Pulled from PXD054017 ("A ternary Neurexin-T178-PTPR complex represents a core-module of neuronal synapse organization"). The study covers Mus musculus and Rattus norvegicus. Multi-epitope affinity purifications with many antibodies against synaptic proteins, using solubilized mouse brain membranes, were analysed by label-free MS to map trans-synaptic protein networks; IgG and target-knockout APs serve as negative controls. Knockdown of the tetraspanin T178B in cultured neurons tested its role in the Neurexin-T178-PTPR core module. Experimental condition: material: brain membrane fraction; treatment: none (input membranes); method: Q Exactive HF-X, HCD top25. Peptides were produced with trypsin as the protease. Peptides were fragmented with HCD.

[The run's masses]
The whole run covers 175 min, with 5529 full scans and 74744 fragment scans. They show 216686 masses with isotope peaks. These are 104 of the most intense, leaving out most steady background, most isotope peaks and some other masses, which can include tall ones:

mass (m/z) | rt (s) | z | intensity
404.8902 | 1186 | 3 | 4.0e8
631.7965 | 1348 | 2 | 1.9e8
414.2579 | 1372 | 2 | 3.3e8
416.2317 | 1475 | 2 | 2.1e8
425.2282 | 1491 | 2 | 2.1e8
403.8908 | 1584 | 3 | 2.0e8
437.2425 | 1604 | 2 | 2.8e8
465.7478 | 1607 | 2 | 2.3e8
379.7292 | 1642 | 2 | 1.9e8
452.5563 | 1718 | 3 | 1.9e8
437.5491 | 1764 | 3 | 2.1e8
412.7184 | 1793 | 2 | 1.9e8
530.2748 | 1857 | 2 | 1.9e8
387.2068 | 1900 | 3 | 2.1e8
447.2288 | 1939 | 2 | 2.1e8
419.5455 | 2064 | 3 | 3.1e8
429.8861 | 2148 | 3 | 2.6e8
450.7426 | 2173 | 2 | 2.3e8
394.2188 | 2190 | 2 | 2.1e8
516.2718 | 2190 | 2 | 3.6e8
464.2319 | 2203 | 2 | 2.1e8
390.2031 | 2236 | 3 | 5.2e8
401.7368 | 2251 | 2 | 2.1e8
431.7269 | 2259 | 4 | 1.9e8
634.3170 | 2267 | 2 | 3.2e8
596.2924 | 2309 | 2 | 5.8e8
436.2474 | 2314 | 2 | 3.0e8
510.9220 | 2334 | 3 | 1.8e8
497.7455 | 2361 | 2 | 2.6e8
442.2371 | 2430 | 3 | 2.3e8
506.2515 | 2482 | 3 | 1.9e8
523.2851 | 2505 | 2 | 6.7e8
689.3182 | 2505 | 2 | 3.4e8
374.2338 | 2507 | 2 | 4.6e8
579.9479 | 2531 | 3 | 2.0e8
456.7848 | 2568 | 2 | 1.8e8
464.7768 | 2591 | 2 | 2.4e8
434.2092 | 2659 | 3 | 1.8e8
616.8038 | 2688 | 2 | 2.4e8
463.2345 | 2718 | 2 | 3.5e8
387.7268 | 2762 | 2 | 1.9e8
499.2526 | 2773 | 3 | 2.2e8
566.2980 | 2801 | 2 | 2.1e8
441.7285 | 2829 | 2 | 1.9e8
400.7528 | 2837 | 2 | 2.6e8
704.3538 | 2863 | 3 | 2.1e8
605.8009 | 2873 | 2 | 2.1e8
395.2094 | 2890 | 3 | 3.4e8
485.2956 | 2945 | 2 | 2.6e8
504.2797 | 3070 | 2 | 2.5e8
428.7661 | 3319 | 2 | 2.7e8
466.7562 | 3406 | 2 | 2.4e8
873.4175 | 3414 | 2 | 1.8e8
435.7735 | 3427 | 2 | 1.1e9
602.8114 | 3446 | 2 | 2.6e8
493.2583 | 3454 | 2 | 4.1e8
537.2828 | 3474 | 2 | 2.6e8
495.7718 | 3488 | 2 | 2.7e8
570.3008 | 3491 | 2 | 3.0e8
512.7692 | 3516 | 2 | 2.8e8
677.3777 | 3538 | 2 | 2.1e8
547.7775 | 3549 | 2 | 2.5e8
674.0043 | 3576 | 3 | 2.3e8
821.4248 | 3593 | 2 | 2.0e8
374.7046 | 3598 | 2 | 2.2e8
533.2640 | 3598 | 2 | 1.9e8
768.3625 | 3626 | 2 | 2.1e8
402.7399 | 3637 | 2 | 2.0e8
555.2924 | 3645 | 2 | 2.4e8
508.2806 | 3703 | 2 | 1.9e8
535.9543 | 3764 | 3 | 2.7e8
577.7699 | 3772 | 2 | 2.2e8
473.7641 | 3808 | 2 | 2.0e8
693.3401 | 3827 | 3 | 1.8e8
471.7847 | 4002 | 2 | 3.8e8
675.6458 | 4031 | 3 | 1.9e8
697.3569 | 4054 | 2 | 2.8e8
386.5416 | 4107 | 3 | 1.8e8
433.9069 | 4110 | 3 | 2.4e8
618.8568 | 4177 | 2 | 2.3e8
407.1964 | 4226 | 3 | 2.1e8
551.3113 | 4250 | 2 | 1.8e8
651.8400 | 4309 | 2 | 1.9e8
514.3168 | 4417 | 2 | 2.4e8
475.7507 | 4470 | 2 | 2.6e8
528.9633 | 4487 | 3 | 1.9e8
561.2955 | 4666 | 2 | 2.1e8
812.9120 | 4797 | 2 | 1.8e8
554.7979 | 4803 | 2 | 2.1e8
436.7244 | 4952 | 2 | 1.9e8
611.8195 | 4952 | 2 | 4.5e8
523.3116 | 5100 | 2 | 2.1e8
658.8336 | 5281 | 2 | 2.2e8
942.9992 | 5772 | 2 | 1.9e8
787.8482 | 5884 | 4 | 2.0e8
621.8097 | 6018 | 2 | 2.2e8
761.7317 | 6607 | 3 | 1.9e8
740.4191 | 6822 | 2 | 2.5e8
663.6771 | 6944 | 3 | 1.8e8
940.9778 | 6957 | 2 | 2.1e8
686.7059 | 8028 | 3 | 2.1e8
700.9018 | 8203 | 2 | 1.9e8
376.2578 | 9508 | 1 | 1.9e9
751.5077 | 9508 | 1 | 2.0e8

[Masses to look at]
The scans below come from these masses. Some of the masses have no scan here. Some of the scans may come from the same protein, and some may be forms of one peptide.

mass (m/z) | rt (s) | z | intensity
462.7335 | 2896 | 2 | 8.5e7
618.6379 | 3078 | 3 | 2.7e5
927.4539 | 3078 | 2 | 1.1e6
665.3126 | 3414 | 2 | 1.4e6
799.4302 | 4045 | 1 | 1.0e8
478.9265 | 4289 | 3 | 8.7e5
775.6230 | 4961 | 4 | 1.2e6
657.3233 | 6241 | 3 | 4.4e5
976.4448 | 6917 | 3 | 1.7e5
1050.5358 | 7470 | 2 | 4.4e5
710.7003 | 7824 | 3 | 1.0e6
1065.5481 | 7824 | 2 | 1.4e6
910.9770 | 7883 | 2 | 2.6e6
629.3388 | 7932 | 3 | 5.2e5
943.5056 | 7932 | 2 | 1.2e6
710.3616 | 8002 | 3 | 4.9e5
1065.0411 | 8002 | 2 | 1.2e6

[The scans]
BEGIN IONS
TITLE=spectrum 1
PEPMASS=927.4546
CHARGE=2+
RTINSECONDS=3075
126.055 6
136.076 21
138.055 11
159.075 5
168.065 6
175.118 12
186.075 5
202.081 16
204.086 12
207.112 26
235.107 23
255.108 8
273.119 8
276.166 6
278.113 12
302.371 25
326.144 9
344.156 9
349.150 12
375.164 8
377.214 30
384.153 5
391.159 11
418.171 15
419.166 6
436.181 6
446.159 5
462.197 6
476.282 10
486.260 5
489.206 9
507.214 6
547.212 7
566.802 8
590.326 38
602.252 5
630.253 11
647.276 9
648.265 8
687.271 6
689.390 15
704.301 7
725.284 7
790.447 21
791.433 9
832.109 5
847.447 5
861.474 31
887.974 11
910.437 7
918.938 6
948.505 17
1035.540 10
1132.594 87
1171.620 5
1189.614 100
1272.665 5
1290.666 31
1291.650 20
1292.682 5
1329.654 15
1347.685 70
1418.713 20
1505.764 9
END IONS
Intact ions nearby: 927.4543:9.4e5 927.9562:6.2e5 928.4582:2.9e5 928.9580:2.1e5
Matched peaks: 175.118 = y1 +R; 276.166 = y2 +T; 377.214 = y3 +T; 476.282 = y4 +V; 590.326 = y5 +N; 689.390 = y6 +V; 790.447 = y7 +T; 861.474 = y8 +A; 948.505 = y9 +S; 1035.540 = y10 +S; 1132.594 = y11 +P; 566.802 = y11^2+; 1189.614 = y12 +G; 1290.666 = y13 +T; 1347.685 = y14 +G; 1418.713 = y15 +A; 1505.764 = y16 +S; 235.107 = b2 +AY; 349.150 = b3 +N; 436.181 = b4 +S; 507.214 = b5 +A; 1272.665 = y13-18; 418.171 = b4-18; 489.206 = b5-18; 547.212 = b6-17; 647.276 = b7-18; 648.265 = b7-17; 704.301 = b8-18; 207.112 = a2; 918.938 = precursor-17^2+; 159.075 = int. SA; 202.081 = int. NS; 255.108 = int. NSA-18; 273.119 = int. NSA; 278.113 = int. YN; 136.076 = imm Y; 1291.650 = y13 isotope
Interpretation: AYNSAGTGPSSATVNVTTR, 99%
Source protein: Contactin-4 (Cntn4, Q69Z26)

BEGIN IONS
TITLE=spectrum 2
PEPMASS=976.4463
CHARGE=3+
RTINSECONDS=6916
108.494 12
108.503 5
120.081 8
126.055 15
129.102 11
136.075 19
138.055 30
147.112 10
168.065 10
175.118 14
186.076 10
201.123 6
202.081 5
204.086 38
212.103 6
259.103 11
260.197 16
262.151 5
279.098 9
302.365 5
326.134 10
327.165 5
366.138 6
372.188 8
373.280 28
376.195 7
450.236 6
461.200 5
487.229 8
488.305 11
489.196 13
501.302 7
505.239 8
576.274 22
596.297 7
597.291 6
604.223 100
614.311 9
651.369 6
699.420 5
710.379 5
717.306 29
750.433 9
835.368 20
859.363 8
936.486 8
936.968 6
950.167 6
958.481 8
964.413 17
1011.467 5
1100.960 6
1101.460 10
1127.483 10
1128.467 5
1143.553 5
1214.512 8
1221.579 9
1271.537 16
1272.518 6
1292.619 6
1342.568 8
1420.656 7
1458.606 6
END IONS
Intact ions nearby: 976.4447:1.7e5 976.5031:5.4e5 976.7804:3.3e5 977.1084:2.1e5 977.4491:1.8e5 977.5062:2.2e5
Matched peaks: 175.118 = y1 +R; 262.151 = y2 +S; 376.195 = y3 +N; 505.239 = y4 +E; 576.274 = y5 +A; 835.368 = y7 +C[+57.0215]V; 964.413 = y8 +E; 1127.483 = y9 +Y; 1214.512 = y10 +S; 1271.537 = y11 +G; 1342.568 = y12 +A; 1100.960 = y19^2+; 1420.656 = y25^2+; 202.081 = b2 +SN; 259.103 = b3 +G; 372.188 = b4 +I; 614.311 = b6 +LE; 487.229 = y4-18; 596.297 = b6-18; 597.291 = b6-17; 710.379 = b7-17; 120.081 = imm F; 136.075 = imm Y; 1101.460 = y19^2+ isotope
Interpretation: SNGILEIPNFQQEDAGSYEC[+57.0215]VAENSR, 99%
Source protein: Contactin-4 (Cntn4, Q69Z26)

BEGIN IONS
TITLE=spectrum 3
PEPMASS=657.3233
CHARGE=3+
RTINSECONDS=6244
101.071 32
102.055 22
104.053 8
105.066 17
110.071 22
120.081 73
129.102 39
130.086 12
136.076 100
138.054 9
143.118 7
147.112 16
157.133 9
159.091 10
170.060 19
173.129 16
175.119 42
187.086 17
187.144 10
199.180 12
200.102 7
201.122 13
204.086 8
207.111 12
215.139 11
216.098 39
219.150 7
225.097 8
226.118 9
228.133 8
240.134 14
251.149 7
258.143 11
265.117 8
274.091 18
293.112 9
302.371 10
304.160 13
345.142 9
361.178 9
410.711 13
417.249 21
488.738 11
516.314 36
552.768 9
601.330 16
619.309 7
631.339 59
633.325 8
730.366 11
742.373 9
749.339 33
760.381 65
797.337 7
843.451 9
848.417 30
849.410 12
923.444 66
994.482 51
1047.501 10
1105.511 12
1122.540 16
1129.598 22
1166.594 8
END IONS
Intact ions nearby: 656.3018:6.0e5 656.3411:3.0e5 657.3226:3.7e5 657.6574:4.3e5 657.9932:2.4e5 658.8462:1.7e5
Matched peaks: 175.119 = y1 +R; 304.160 = y2 +E; 417.249 = y3 +L; 516.314 = y4 +V; 631.339 = y5 +D; 760.381 = y6 +E; 923.444 = y7 +Y; 994.482 = y8 +A; 1122.540 = y9 +Q; 216.098 = b2 +SQ; 345.142 = b3 +E; 749.339 = b6 +KEF; 848.417 = b7 +V; 488.738 = b8^2+ +Q; 1047.501 = b9 +A; 742.373 = y6-18; 1105.511 = y9-17; 552.768 = y9-18^2+; 200.102 = int. QA; 228.133 = int. VQ; 240.134 = int. EK-18; 258.143 = int. EK; 265.117 = int. YE-28; 293.112 = int. YE; 101.071 = imm Q; 102.055 = imm E; 120.081 = imm F; 136.076 = imm Y; 849.410 = b7 isotope
Interpretation: SQEKEFVQAYEDVLER, 99%
Source protein: Microtubule-actin crosslinking factor 1 (Macf1, A0A8I6AAP8, Rattus norvegicus)

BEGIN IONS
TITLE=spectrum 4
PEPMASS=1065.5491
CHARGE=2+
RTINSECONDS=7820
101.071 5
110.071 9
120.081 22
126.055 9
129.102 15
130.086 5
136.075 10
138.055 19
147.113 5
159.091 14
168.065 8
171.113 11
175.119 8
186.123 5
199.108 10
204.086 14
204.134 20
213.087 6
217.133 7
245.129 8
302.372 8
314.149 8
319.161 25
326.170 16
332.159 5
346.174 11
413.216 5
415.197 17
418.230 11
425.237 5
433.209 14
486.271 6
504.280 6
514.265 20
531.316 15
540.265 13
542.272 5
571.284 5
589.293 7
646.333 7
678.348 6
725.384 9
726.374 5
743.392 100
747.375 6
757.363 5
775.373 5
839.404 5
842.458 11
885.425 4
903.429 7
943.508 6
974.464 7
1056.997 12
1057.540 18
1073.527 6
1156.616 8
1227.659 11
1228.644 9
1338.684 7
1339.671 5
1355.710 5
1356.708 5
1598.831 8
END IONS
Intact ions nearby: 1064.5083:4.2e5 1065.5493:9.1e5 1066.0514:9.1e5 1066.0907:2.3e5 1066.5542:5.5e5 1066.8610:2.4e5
Matched peaks: 147.113 = y1 +K; 204.134 = y2 +G; 319.161 = y3 +D; 418.230 = y4 +V; 531.316 = y5 +L; 646.333 = y6 +D; 743.392 = y7 +P; 842.458 = y8 +V; 943.508 = y9 +T; 1057.540 = y10 +N; 1156.616 = y11 +V; 1227.659 = y12 +A; 1355.710 = y13 +Q; 678.348 = y13^2+; 1598.831 = y15 +GW; 199.108 = b2 +TP; 346.174 = b3 +F; 433.209 = b4 +S; 589.293 = b6 +VG; 775.373 = b7 +W; 903.429 = b8 +Q; 974.464 = b9 +A; 1073.527 = b10 +V; 129.102 = y1-18; 130.086 = y1-17; 186.123 = y2-18; 725.384 = y7-18; 726.374 = y7-17; 1338.684 = y13-17; 415.197 = b4-18; 514.265 = b5-18; 571.284 = b6-18; 757.363 = b7-18; 885.425 = b8-18; 171.113 = a2; 747.375 = a7; 213.087 = int. PD; 217.133 = int. PF-28; 245.129 = int. PF; 314.149 = int. PFS-18; 326.170 = int. PDL; 332.159 = int. PFS; 413.216 = int. QAVN; 425.237 = int. VPDL; 540.265 = int. PDLVD; 101.071 = imm Q; 120.081 = imm F; 159.091 = imm W; 1228.644 = y12 isotope; 1339.671 = y13-17 isotope; 1356.708 = y13 isotope
Interpretation: TPFSVGWQAVNTVPDLVDGK, 99%
Source protein: Contactin-4 (Cntn4, Q69Z26)

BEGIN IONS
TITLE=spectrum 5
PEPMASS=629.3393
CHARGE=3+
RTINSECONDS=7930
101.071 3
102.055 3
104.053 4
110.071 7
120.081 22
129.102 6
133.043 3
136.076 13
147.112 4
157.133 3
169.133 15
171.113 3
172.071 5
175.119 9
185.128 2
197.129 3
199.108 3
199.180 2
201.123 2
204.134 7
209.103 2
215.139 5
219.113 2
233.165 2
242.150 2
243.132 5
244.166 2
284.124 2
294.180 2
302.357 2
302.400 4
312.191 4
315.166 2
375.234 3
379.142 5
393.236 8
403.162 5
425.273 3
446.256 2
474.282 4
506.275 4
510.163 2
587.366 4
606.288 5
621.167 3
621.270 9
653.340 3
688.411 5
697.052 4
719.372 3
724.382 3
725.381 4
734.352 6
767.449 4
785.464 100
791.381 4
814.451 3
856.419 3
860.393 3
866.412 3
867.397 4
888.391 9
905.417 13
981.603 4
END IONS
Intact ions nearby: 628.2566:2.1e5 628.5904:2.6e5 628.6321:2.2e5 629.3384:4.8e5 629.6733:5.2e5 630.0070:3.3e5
Matched peaks: 175.119 = y1 +R; 474.282 = y3 +LW; 587.366 = y4 +I; 688.411 = y5 +T; 785.464 = y6 +P; 393.236 = y6^2+; 243.132 = b2 +LE; 403.162 = b3 +C[+57.0215]; 621.270 = b5 +FA; 734.352 = b6 +L; 791.381 = b7 +G; 905.417 = b8 +N; 767.449 = y6-18; 888.391 = b8-17; 215.139 = a2; 157.133 = int. AL-28; 169.133 = int. PV-28; 171.113 = int. LG; 172.071 = int. GN; 185.128 = int. AL; 197.129 = int. PV; 199.108 = int. PT; 219.113 = int. FA; 242.150 = int. ALG; 294.180 = int. PVP; 312.191 = int. PTI; 379.142 = int. C[+57.0215]FA; 425.273 = int. PTIL; 102.055 = imm E; 120.081 = imm F; 133.043 = imm C(cam)
Interpretation: LEC[+57.0215]FALGNPVPTILWR, 99%
Source protein: Contactin-4 (Cntn4, Q69Z26)

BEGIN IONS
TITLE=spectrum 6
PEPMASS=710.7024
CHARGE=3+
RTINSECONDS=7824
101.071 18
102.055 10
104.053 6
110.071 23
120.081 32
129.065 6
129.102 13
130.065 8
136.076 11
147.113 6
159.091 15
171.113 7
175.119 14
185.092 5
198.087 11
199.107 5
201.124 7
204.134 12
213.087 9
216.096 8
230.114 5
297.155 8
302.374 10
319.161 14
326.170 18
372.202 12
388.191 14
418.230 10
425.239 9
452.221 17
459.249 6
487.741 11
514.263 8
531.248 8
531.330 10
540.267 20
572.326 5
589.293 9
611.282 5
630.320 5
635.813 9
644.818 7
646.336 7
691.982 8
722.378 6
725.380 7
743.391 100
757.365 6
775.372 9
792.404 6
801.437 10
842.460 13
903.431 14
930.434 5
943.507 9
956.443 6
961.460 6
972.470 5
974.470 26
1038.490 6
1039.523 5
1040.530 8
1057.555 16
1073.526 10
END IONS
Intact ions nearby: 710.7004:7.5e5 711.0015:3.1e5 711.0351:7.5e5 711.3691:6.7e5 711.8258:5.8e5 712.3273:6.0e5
The same neutral mass as scan 4, at another charge and at about the same time. Shared peaks include that scan's y2, y3, y4, y6, y7, y8, y9 and y10.
Matched peaks: 147.113 = y1 +K; 204.134 = y2 +G; 319.161 = y3 +D; 418.230 = y4 +V; 646.336 = y6 +DL; 743.391 = y7 +P; 372.202 = y7^2+; 842.460 = y8 +V; 943.507 = y9 +T; 1057.555 = y10 +N; 199.107 = b2 +TP; 589.293 = b6; 775.372 = b7 +W; 903.431 = b8 +Q; 974.470 = b9 +A; 1073.526 = b10 +V; 129.102 = y1-18; 725.380 = y7-18; 1039.523 = y10-18; 1040.530 = y10-17; 514.263 = b5-18; 757.365 = b7-18; 171.113 = a2; 185.092 = int. PD-28; 198.087 = int. NT-18; 201.124 = int. TV; 213.087 = int. PD; 216.096 = int. NT; 326.170 = int. PDL; 425.239 = int. VPDL; 540.267 = int. PDLVD; 101.071 = imm Q; 120.081 = imm F; 159.091 = imm W
Interpretation: TPFSVGWQAVNTVPDLVDGK, 99%
Source protein: Contactin-4 (Cntn4, Q69Z26)

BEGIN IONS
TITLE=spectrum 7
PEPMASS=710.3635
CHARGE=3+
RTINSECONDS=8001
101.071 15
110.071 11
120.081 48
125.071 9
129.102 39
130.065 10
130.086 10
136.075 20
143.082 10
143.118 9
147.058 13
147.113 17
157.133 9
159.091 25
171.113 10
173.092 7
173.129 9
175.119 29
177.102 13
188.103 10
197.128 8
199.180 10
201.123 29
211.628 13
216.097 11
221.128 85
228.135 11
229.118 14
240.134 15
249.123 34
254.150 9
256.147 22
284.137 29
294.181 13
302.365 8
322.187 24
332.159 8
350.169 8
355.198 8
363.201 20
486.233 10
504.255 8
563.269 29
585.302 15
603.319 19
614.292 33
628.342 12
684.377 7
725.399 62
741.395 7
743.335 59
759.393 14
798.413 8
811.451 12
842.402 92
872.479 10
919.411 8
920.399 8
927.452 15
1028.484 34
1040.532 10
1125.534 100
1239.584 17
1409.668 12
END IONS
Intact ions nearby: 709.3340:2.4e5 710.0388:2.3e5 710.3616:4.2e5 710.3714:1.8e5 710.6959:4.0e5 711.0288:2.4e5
Matched peaks: 175.119 = y1 +R; 322.187 = y2 +F; 614.292 = y4 +YE; 743.335 = y5 +E; 842.402 = y6 +V; 1028.484 = y7 +W; 1125.534 = y8 +P; 563.269 = y8^2+; 1239.584 = y9 +N; 1409.668 = y11 +GL; 249.123 = b2 +TF; 350.169 = b3 +T; 332.159 = b3-18; 603.319 = b6-18; 759.393 = b8-18; 872.479 = b9-18; 221.128 = a2; 143.118 = int. GL-28; 171.113 = int. GL; 173.092 = int. TA; 173.129 = int. TV-28; 201.123 = int. TV; 228.135 = int. LN; 229.118 = int. VE; 256.147 = int. PW-28; 284.137 = int. PW; 120.081 = imm F; 136.075 = imm Y; 159.091 = imm W
Interpretation: TFTATVVGLNPWVEYEFR, 99%
Source protein: Contactin-4 (Cntn4, Q69Z26)

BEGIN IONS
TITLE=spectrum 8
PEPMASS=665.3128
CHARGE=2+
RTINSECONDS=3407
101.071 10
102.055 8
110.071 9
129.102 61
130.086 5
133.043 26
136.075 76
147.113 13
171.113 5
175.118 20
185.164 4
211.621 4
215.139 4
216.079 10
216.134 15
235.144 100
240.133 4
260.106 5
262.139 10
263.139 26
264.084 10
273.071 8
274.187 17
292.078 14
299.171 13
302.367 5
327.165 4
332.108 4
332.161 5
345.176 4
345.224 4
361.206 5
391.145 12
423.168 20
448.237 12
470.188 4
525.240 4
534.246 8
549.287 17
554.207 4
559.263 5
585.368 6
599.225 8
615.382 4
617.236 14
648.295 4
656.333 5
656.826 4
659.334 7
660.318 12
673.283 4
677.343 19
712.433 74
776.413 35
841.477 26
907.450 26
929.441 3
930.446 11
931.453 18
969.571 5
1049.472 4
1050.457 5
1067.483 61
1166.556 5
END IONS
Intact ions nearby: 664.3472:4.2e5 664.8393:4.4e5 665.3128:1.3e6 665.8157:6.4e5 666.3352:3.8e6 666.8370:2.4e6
Matched peaks: 147.113 = y1 +K; 262.139 = y2 +D; 361.206 = y3 +V; 448.237 = y4 +S; 549.287 = y5 +T; 677.343 = y6 +Q; 776.413 = y7 +V; 907.450 = y8 +M; 1067.483 = y9 +C[+57.0215]; 534.246 = y9^2+; 1166.556 = y10 +V; 263.139 = b2 +YV; 423.168 = b3 +C[+57.0215]; 554.207 = b4 +M; 129.102 = y1-18; 130.086 = y1-17; 659.334 = y6-18; 660.318 = y6-17; 1049.472 = y9-18; 525.240 = y9-18^2+; 235.144 = a2; 260.106 = int. VC[+57.0215]; 264.084 = int. C[+57.0215]M-28; 292.078 = int. C[+57.0215]M; 391.145 = int. VC[+57.0215]M; 101.071 = imm Q; 133.043 = imm C(cam); 136.075 = imm Y
Interpretation: YVC[+57.0215]MVQTSVDK, 99%
Source protein: Contactin-4 (Cntn4, Q69Z26)

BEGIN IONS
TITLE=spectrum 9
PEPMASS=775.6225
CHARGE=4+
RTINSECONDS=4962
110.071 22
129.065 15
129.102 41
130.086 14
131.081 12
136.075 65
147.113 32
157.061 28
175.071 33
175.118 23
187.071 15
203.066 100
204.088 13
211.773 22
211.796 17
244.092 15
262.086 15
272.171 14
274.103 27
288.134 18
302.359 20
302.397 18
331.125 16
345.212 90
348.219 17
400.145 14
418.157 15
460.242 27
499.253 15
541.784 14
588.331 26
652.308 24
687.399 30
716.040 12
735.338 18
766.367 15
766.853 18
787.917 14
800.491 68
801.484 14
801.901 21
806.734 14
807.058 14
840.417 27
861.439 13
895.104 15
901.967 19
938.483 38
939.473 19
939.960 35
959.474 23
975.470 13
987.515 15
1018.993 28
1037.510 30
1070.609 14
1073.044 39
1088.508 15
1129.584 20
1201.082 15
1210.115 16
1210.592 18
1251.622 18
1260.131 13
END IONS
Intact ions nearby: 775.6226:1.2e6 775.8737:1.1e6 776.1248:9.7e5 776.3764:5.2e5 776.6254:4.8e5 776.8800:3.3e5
Matched peaks: 147.113 = y1 +K; 345.212 = y3 +PT; 460.242 = y4 +D; 588.331 = y5 +K; 687.399 = y6 +V; 800.491 = y7 +I; 1070.609 = y10 +GNV; 787.917 = y16^2+; 861.439 = y17^2+ +F; 1037.510 = y20^2+ +TNH; 1073.044 = y21^2+ +A; 1129.584 = y22^2+ +I; 806.734 = y23^3+ +C[+57.0215]; 1260.131 = y24^2+ +T; 840.417 = y24^3+; 203.066 = b2 +SD; 274.103 = b3 +A; 331.125 = b4 +G; 418.157 = b5 +S; 129.102 = y1-18; 130.086 = y1-17; 1201.082 = y23-17^2+; 1251.622 = y24-17^2+; 400.145 = b5-18; 175.071 = a2; 129.065 = int. AG; 187.071 = int. DA; 244.092 = int. DAG; 262.086 = int. TC[+57.0215]; 110.071 = imm H; 136.075 = imm Y; 801.484 = y7 isotope; 807.058 = y23^3+ isotope
Interpretation: SDAGSYTC[+57.0215]IATNHFGTASSTGNVIVKDPTK, 99%
Source protein: Contactin-4 (Cntn4, Q69Z26)

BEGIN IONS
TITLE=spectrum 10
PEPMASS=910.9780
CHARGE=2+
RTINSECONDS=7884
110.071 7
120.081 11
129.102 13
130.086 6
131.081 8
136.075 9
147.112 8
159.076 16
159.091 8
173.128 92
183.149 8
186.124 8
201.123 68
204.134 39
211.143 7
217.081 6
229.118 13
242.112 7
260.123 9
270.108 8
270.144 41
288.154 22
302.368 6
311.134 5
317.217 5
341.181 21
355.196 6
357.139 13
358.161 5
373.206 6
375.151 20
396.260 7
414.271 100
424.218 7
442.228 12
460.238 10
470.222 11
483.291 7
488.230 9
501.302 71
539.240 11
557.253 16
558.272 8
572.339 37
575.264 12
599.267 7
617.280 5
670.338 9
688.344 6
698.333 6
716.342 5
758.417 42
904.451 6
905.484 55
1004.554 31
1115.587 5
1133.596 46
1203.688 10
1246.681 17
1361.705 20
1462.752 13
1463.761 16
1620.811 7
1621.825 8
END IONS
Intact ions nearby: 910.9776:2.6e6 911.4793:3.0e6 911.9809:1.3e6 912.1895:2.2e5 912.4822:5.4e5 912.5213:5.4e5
Matched peaks: 147.112 = y1 +K; 204.134 = y2 +G; 317.217 = y3 +I; 414.271 = y4 +P; 501.302 = y5 +S; 572.339 = y6 +A; 758.417 = y7 +W; 905.484 = y8 +F; 1004.554 = y9 +V; 1133.596 = y10 +E; 1246.681 = y11 +I; 1361.705 = y12 +D; 1462.752 = y13 +T; 1620.811 = y15 +SA; 201.123 = b2 +SL; 288.154 = b3 +S; 460.238 = b5 +AT; 575.264 = b6 +D; 688.344 = b7 +I; 129.102 = y1-18; 130.086 = y1-17; 186.124 = y2-18; 396.260 = y4-18; 483.291 = y5-18; 1115.587 = y10-18; 270.144 = b3-18; 341.181 = b4-18; 442.228 = b5-18; 557.253 = b6-18; 670.338 = b7-18; 173.128 = a2; 131.081 = int. SA-28; 159.076 = int. SA; 183.149 = int. PI-28; 211.143 = int. PI; 217.081 = int. TD; 229.118 = int. DI; 242.112 = int. SAT-18; 260.123 = int. SAT; 355.196 = int. SPIG; 358.161 = int. DIE; 373.206 = int. LSAT; 375.151 = int. SATD; 120.081 = imm F; 159.091 = imm W; 1463.761 = y13 isotope; 1621.825 = y15 isotope
Interpretation: SLSATDIEVFWASPIGK, 99%
Source protein: Contactin-4 (Cntn4, Q69Z26)

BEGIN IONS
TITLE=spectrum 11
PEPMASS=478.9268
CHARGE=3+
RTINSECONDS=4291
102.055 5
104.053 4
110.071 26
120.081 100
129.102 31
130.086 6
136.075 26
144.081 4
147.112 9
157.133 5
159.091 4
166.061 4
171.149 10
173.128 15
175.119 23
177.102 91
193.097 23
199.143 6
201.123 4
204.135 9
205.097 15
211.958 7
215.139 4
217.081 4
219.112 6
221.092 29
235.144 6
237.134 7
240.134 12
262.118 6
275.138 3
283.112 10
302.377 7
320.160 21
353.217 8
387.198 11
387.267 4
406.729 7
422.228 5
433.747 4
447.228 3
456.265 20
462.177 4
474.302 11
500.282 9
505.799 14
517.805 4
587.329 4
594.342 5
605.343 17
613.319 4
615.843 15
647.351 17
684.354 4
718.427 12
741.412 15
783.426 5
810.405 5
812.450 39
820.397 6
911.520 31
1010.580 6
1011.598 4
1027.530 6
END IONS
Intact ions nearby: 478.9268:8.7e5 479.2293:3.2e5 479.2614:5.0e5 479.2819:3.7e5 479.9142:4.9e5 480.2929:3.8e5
Matched peaks: 147.112 = y1 +K; 204.135 = y2 +G; 594.342 = y5 +RPH; 741.412 = y6 +F; 812.450 = y7 +A; 406.729 = y7^2+; 911.520 = y8 +V; 456.265 = y8^2+; 1010.580 = y9 +V; 505.799 = y9^2+; 587.329 = y10^2+ +Y; 615.843 = y11^2+ +G; 205.097 = b2 +GF; 262.118 = b3 +G; 129.102 = y1-18; 130.086 = y1-17; 177.102 = a2; 171.149 = int. VV-28; 193.097 = int. GY-28; 199.143 = int. VV; 219.112 = int. AF; 221.092 = int. GY; 320.160 = int. GYV; 110.071 = imm H; 120.081 = imm F; 136.075 = imm Y; 1011.598 = y9 isotope
Interpretation: GFGYVVAFRPHGK, 99%
Source protein: Contactin-4 (Cntn4, Q69Z26)

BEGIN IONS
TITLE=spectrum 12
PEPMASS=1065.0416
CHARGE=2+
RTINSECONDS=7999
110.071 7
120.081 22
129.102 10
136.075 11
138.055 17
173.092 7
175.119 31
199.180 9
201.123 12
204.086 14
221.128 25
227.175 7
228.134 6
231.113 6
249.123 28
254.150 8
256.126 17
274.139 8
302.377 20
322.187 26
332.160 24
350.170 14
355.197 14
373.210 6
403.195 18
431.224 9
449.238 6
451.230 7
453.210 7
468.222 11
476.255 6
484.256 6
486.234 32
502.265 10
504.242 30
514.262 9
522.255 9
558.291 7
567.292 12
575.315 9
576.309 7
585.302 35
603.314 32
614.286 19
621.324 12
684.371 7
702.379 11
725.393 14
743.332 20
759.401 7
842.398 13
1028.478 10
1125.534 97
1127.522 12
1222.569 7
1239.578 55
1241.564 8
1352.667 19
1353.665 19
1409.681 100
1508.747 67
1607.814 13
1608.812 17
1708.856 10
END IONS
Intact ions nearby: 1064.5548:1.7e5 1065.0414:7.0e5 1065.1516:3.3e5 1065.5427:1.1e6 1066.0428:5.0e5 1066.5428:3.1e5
The same neutral mass as scan 7, in a different charge state and at about the same time. The peaks in common include that scan's y2, y4, y5, y6, y7, y8, y9 and y11.
Matched peaks: 175.119 = y1 +R; 322.187 = y2 +F; 451.230 = y3 +E; 614.286 = y4 +Y; 743.332 = y5 +E; 842.398 = y6 +V; 1028.478 = y7 +W; 1125.534 = y8 +P; 1239.578 = y9 +N; 1352.667 = y10 +L; 1409.681 = y11 +G; 1508.747 = y12 +V; 1607.814 = y13 +V; 1708.856 = y14 +T; 249.123 = b2 +TF; 350.170 = b3 +T; 522.255 = b5 +AT; 621.324 = b6 +V; 231.113 = b2-18; 332.160 = b3-18; 403.195 = b4-18; 504.242 = b5-18; 603.314 = b6-18; 702.379 = b7-18; 759.401 = b8-18; 221.128 = a2; 173.092 = int. TA; 201.123 = int. TV; 228.134 = int. LN; 256.126 = int. TAT-18; 274.139 = int. TAT; 373.210 = int. TATV; 120.081 = imm F; 136.075 = imm Y; 1353.665 = y10 isotope; 1608.812 = y13 isotope
Interpretation: TFTATVVGLNPWVEYEFR, 99%
Source protein: Contactin-4 (Cntn4, Q69Z26)

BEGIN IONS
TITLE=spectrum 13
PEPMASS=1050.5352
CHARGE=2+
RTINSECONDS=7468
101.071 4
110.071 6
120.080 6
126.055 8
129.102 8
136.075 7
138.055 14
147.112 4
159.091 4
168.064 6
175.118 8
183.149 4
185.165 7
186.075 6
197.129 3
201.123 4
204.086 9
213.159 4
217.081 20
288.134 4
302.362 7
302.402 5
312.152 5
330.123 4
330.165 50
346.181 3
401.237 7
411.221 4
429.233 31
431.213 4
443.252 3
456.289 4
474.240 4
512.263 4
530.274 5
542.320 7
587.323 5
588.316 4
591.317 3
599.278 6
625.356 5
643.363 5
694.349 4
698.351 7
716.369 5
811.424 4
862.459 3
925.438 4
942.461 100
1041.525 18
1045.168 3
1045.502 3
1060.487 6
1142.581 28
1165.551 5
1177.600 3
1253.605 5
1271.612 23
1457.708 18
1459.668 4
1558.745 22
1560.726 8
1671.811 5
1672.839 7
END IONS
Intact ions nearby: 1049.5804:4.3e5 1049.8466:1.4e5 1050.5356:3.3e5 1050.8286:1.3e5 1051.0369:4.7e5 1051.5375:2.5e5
Matched peaks: 175.118 = y1 +R; 346.181 = y3 +NG; 474.240 = y4 +Q; 587.323 = y5 +L; 716.369 = y6 +E; 942.461 = y8 +PE; 1041.525 = y9 +V; 1142.581 = y10 +T; 1271.612 = y11 +E; 1457.708 = y12 +W; 1558.745 = y13 +T; 1671.811 = y14 +I; 217.081 = b2 +SE; 330.165 = b3 +L; 429.233 = b4 +V; 542.320 = b5 +I; 643.363 = b6 +T; 698.351 = y6-18; 925.438 = y8-17; 512.263 = y9-18^2+; 1253.605 = y11-18; 312.152 = b3-18; 411.221 = b4-18; 625.356 = b6-18; 811.424 = b7-18; 401.237 = a4; 185.165 = int. LV-28; 197.129 = int. VP; 201.123 = int. TV; 213.159 = int. LV; 288.134 = int. TW; 101.071 = imm Q; 159.091 = imm W; 1672.839 = y14 isotope
Interpretation: SELVITWETVPEELQNGR, 99%
Source protein: Contactin-4 (Cntn4, Q69Z26)

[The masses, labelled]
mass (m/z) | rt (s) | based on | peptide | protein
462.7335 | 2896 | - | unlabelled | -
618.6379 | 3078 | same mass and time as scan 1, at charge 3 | AYNSAGTGPSSATVNVTTR | Cntn4
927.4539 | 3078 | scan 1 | AYNSAGTGPSSATVNVTTR | Cntn4
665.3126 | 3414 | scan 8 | YVC[+57.0215]MVQTSVDK | Cntn4
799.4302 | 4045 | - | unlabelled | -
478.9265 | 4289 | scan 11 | GFGYVVAFRPHGK | Cntn4
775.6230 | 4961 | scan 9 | SDAGSYTC[+57.0215]IATNHFGTASSTGNVIVKDPTK | Cntn4
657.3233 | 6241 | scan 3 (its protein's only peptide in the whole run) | SQEKEFVQAYEDVLER | Macf1 (rests on one peptide)
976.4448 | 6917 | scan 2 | SNGILEIPNFQQEDAGSYEC[+57.0215]VAENSR | Cntn4
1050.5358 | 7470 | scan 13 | SELVITWETVPEELQNGR | Cntn4
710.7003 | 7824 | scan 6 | TPFSVGWQAVNTVPDLVDGK | Cntn4
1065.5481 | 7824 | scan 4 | TPFSVGWQAVNTVPDLVDGK | Cntn4
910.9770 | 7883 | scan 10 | SLSATDIEVFWASPIGK | Cntn4
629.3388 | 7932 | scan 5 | LEC[+57.0215]FALGNPVPTILWR | Cntn4
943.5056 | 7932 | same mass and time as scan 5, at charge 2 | LEC[+57.0215]FALGNPVPTILWR | Cntn4
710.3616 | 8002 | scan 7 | TFTATVVGLNPWVEYEFR | Cntn4
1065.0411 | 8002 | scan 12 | TFTATVVGLNPWVEYEFR | Cntn4

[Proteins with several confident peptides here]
- Scans 1, 2, 4, 5, 6, 7, 8, 9, 10, 11, 12 and 13: 10 peptides of Contactin-4 (Cntn4, Q69Z26). These scans cover residues 245-260, 276-301, 470-499, 574-584, 636-673, 714-744, 812-828 and 879-897 of its 1026 residues.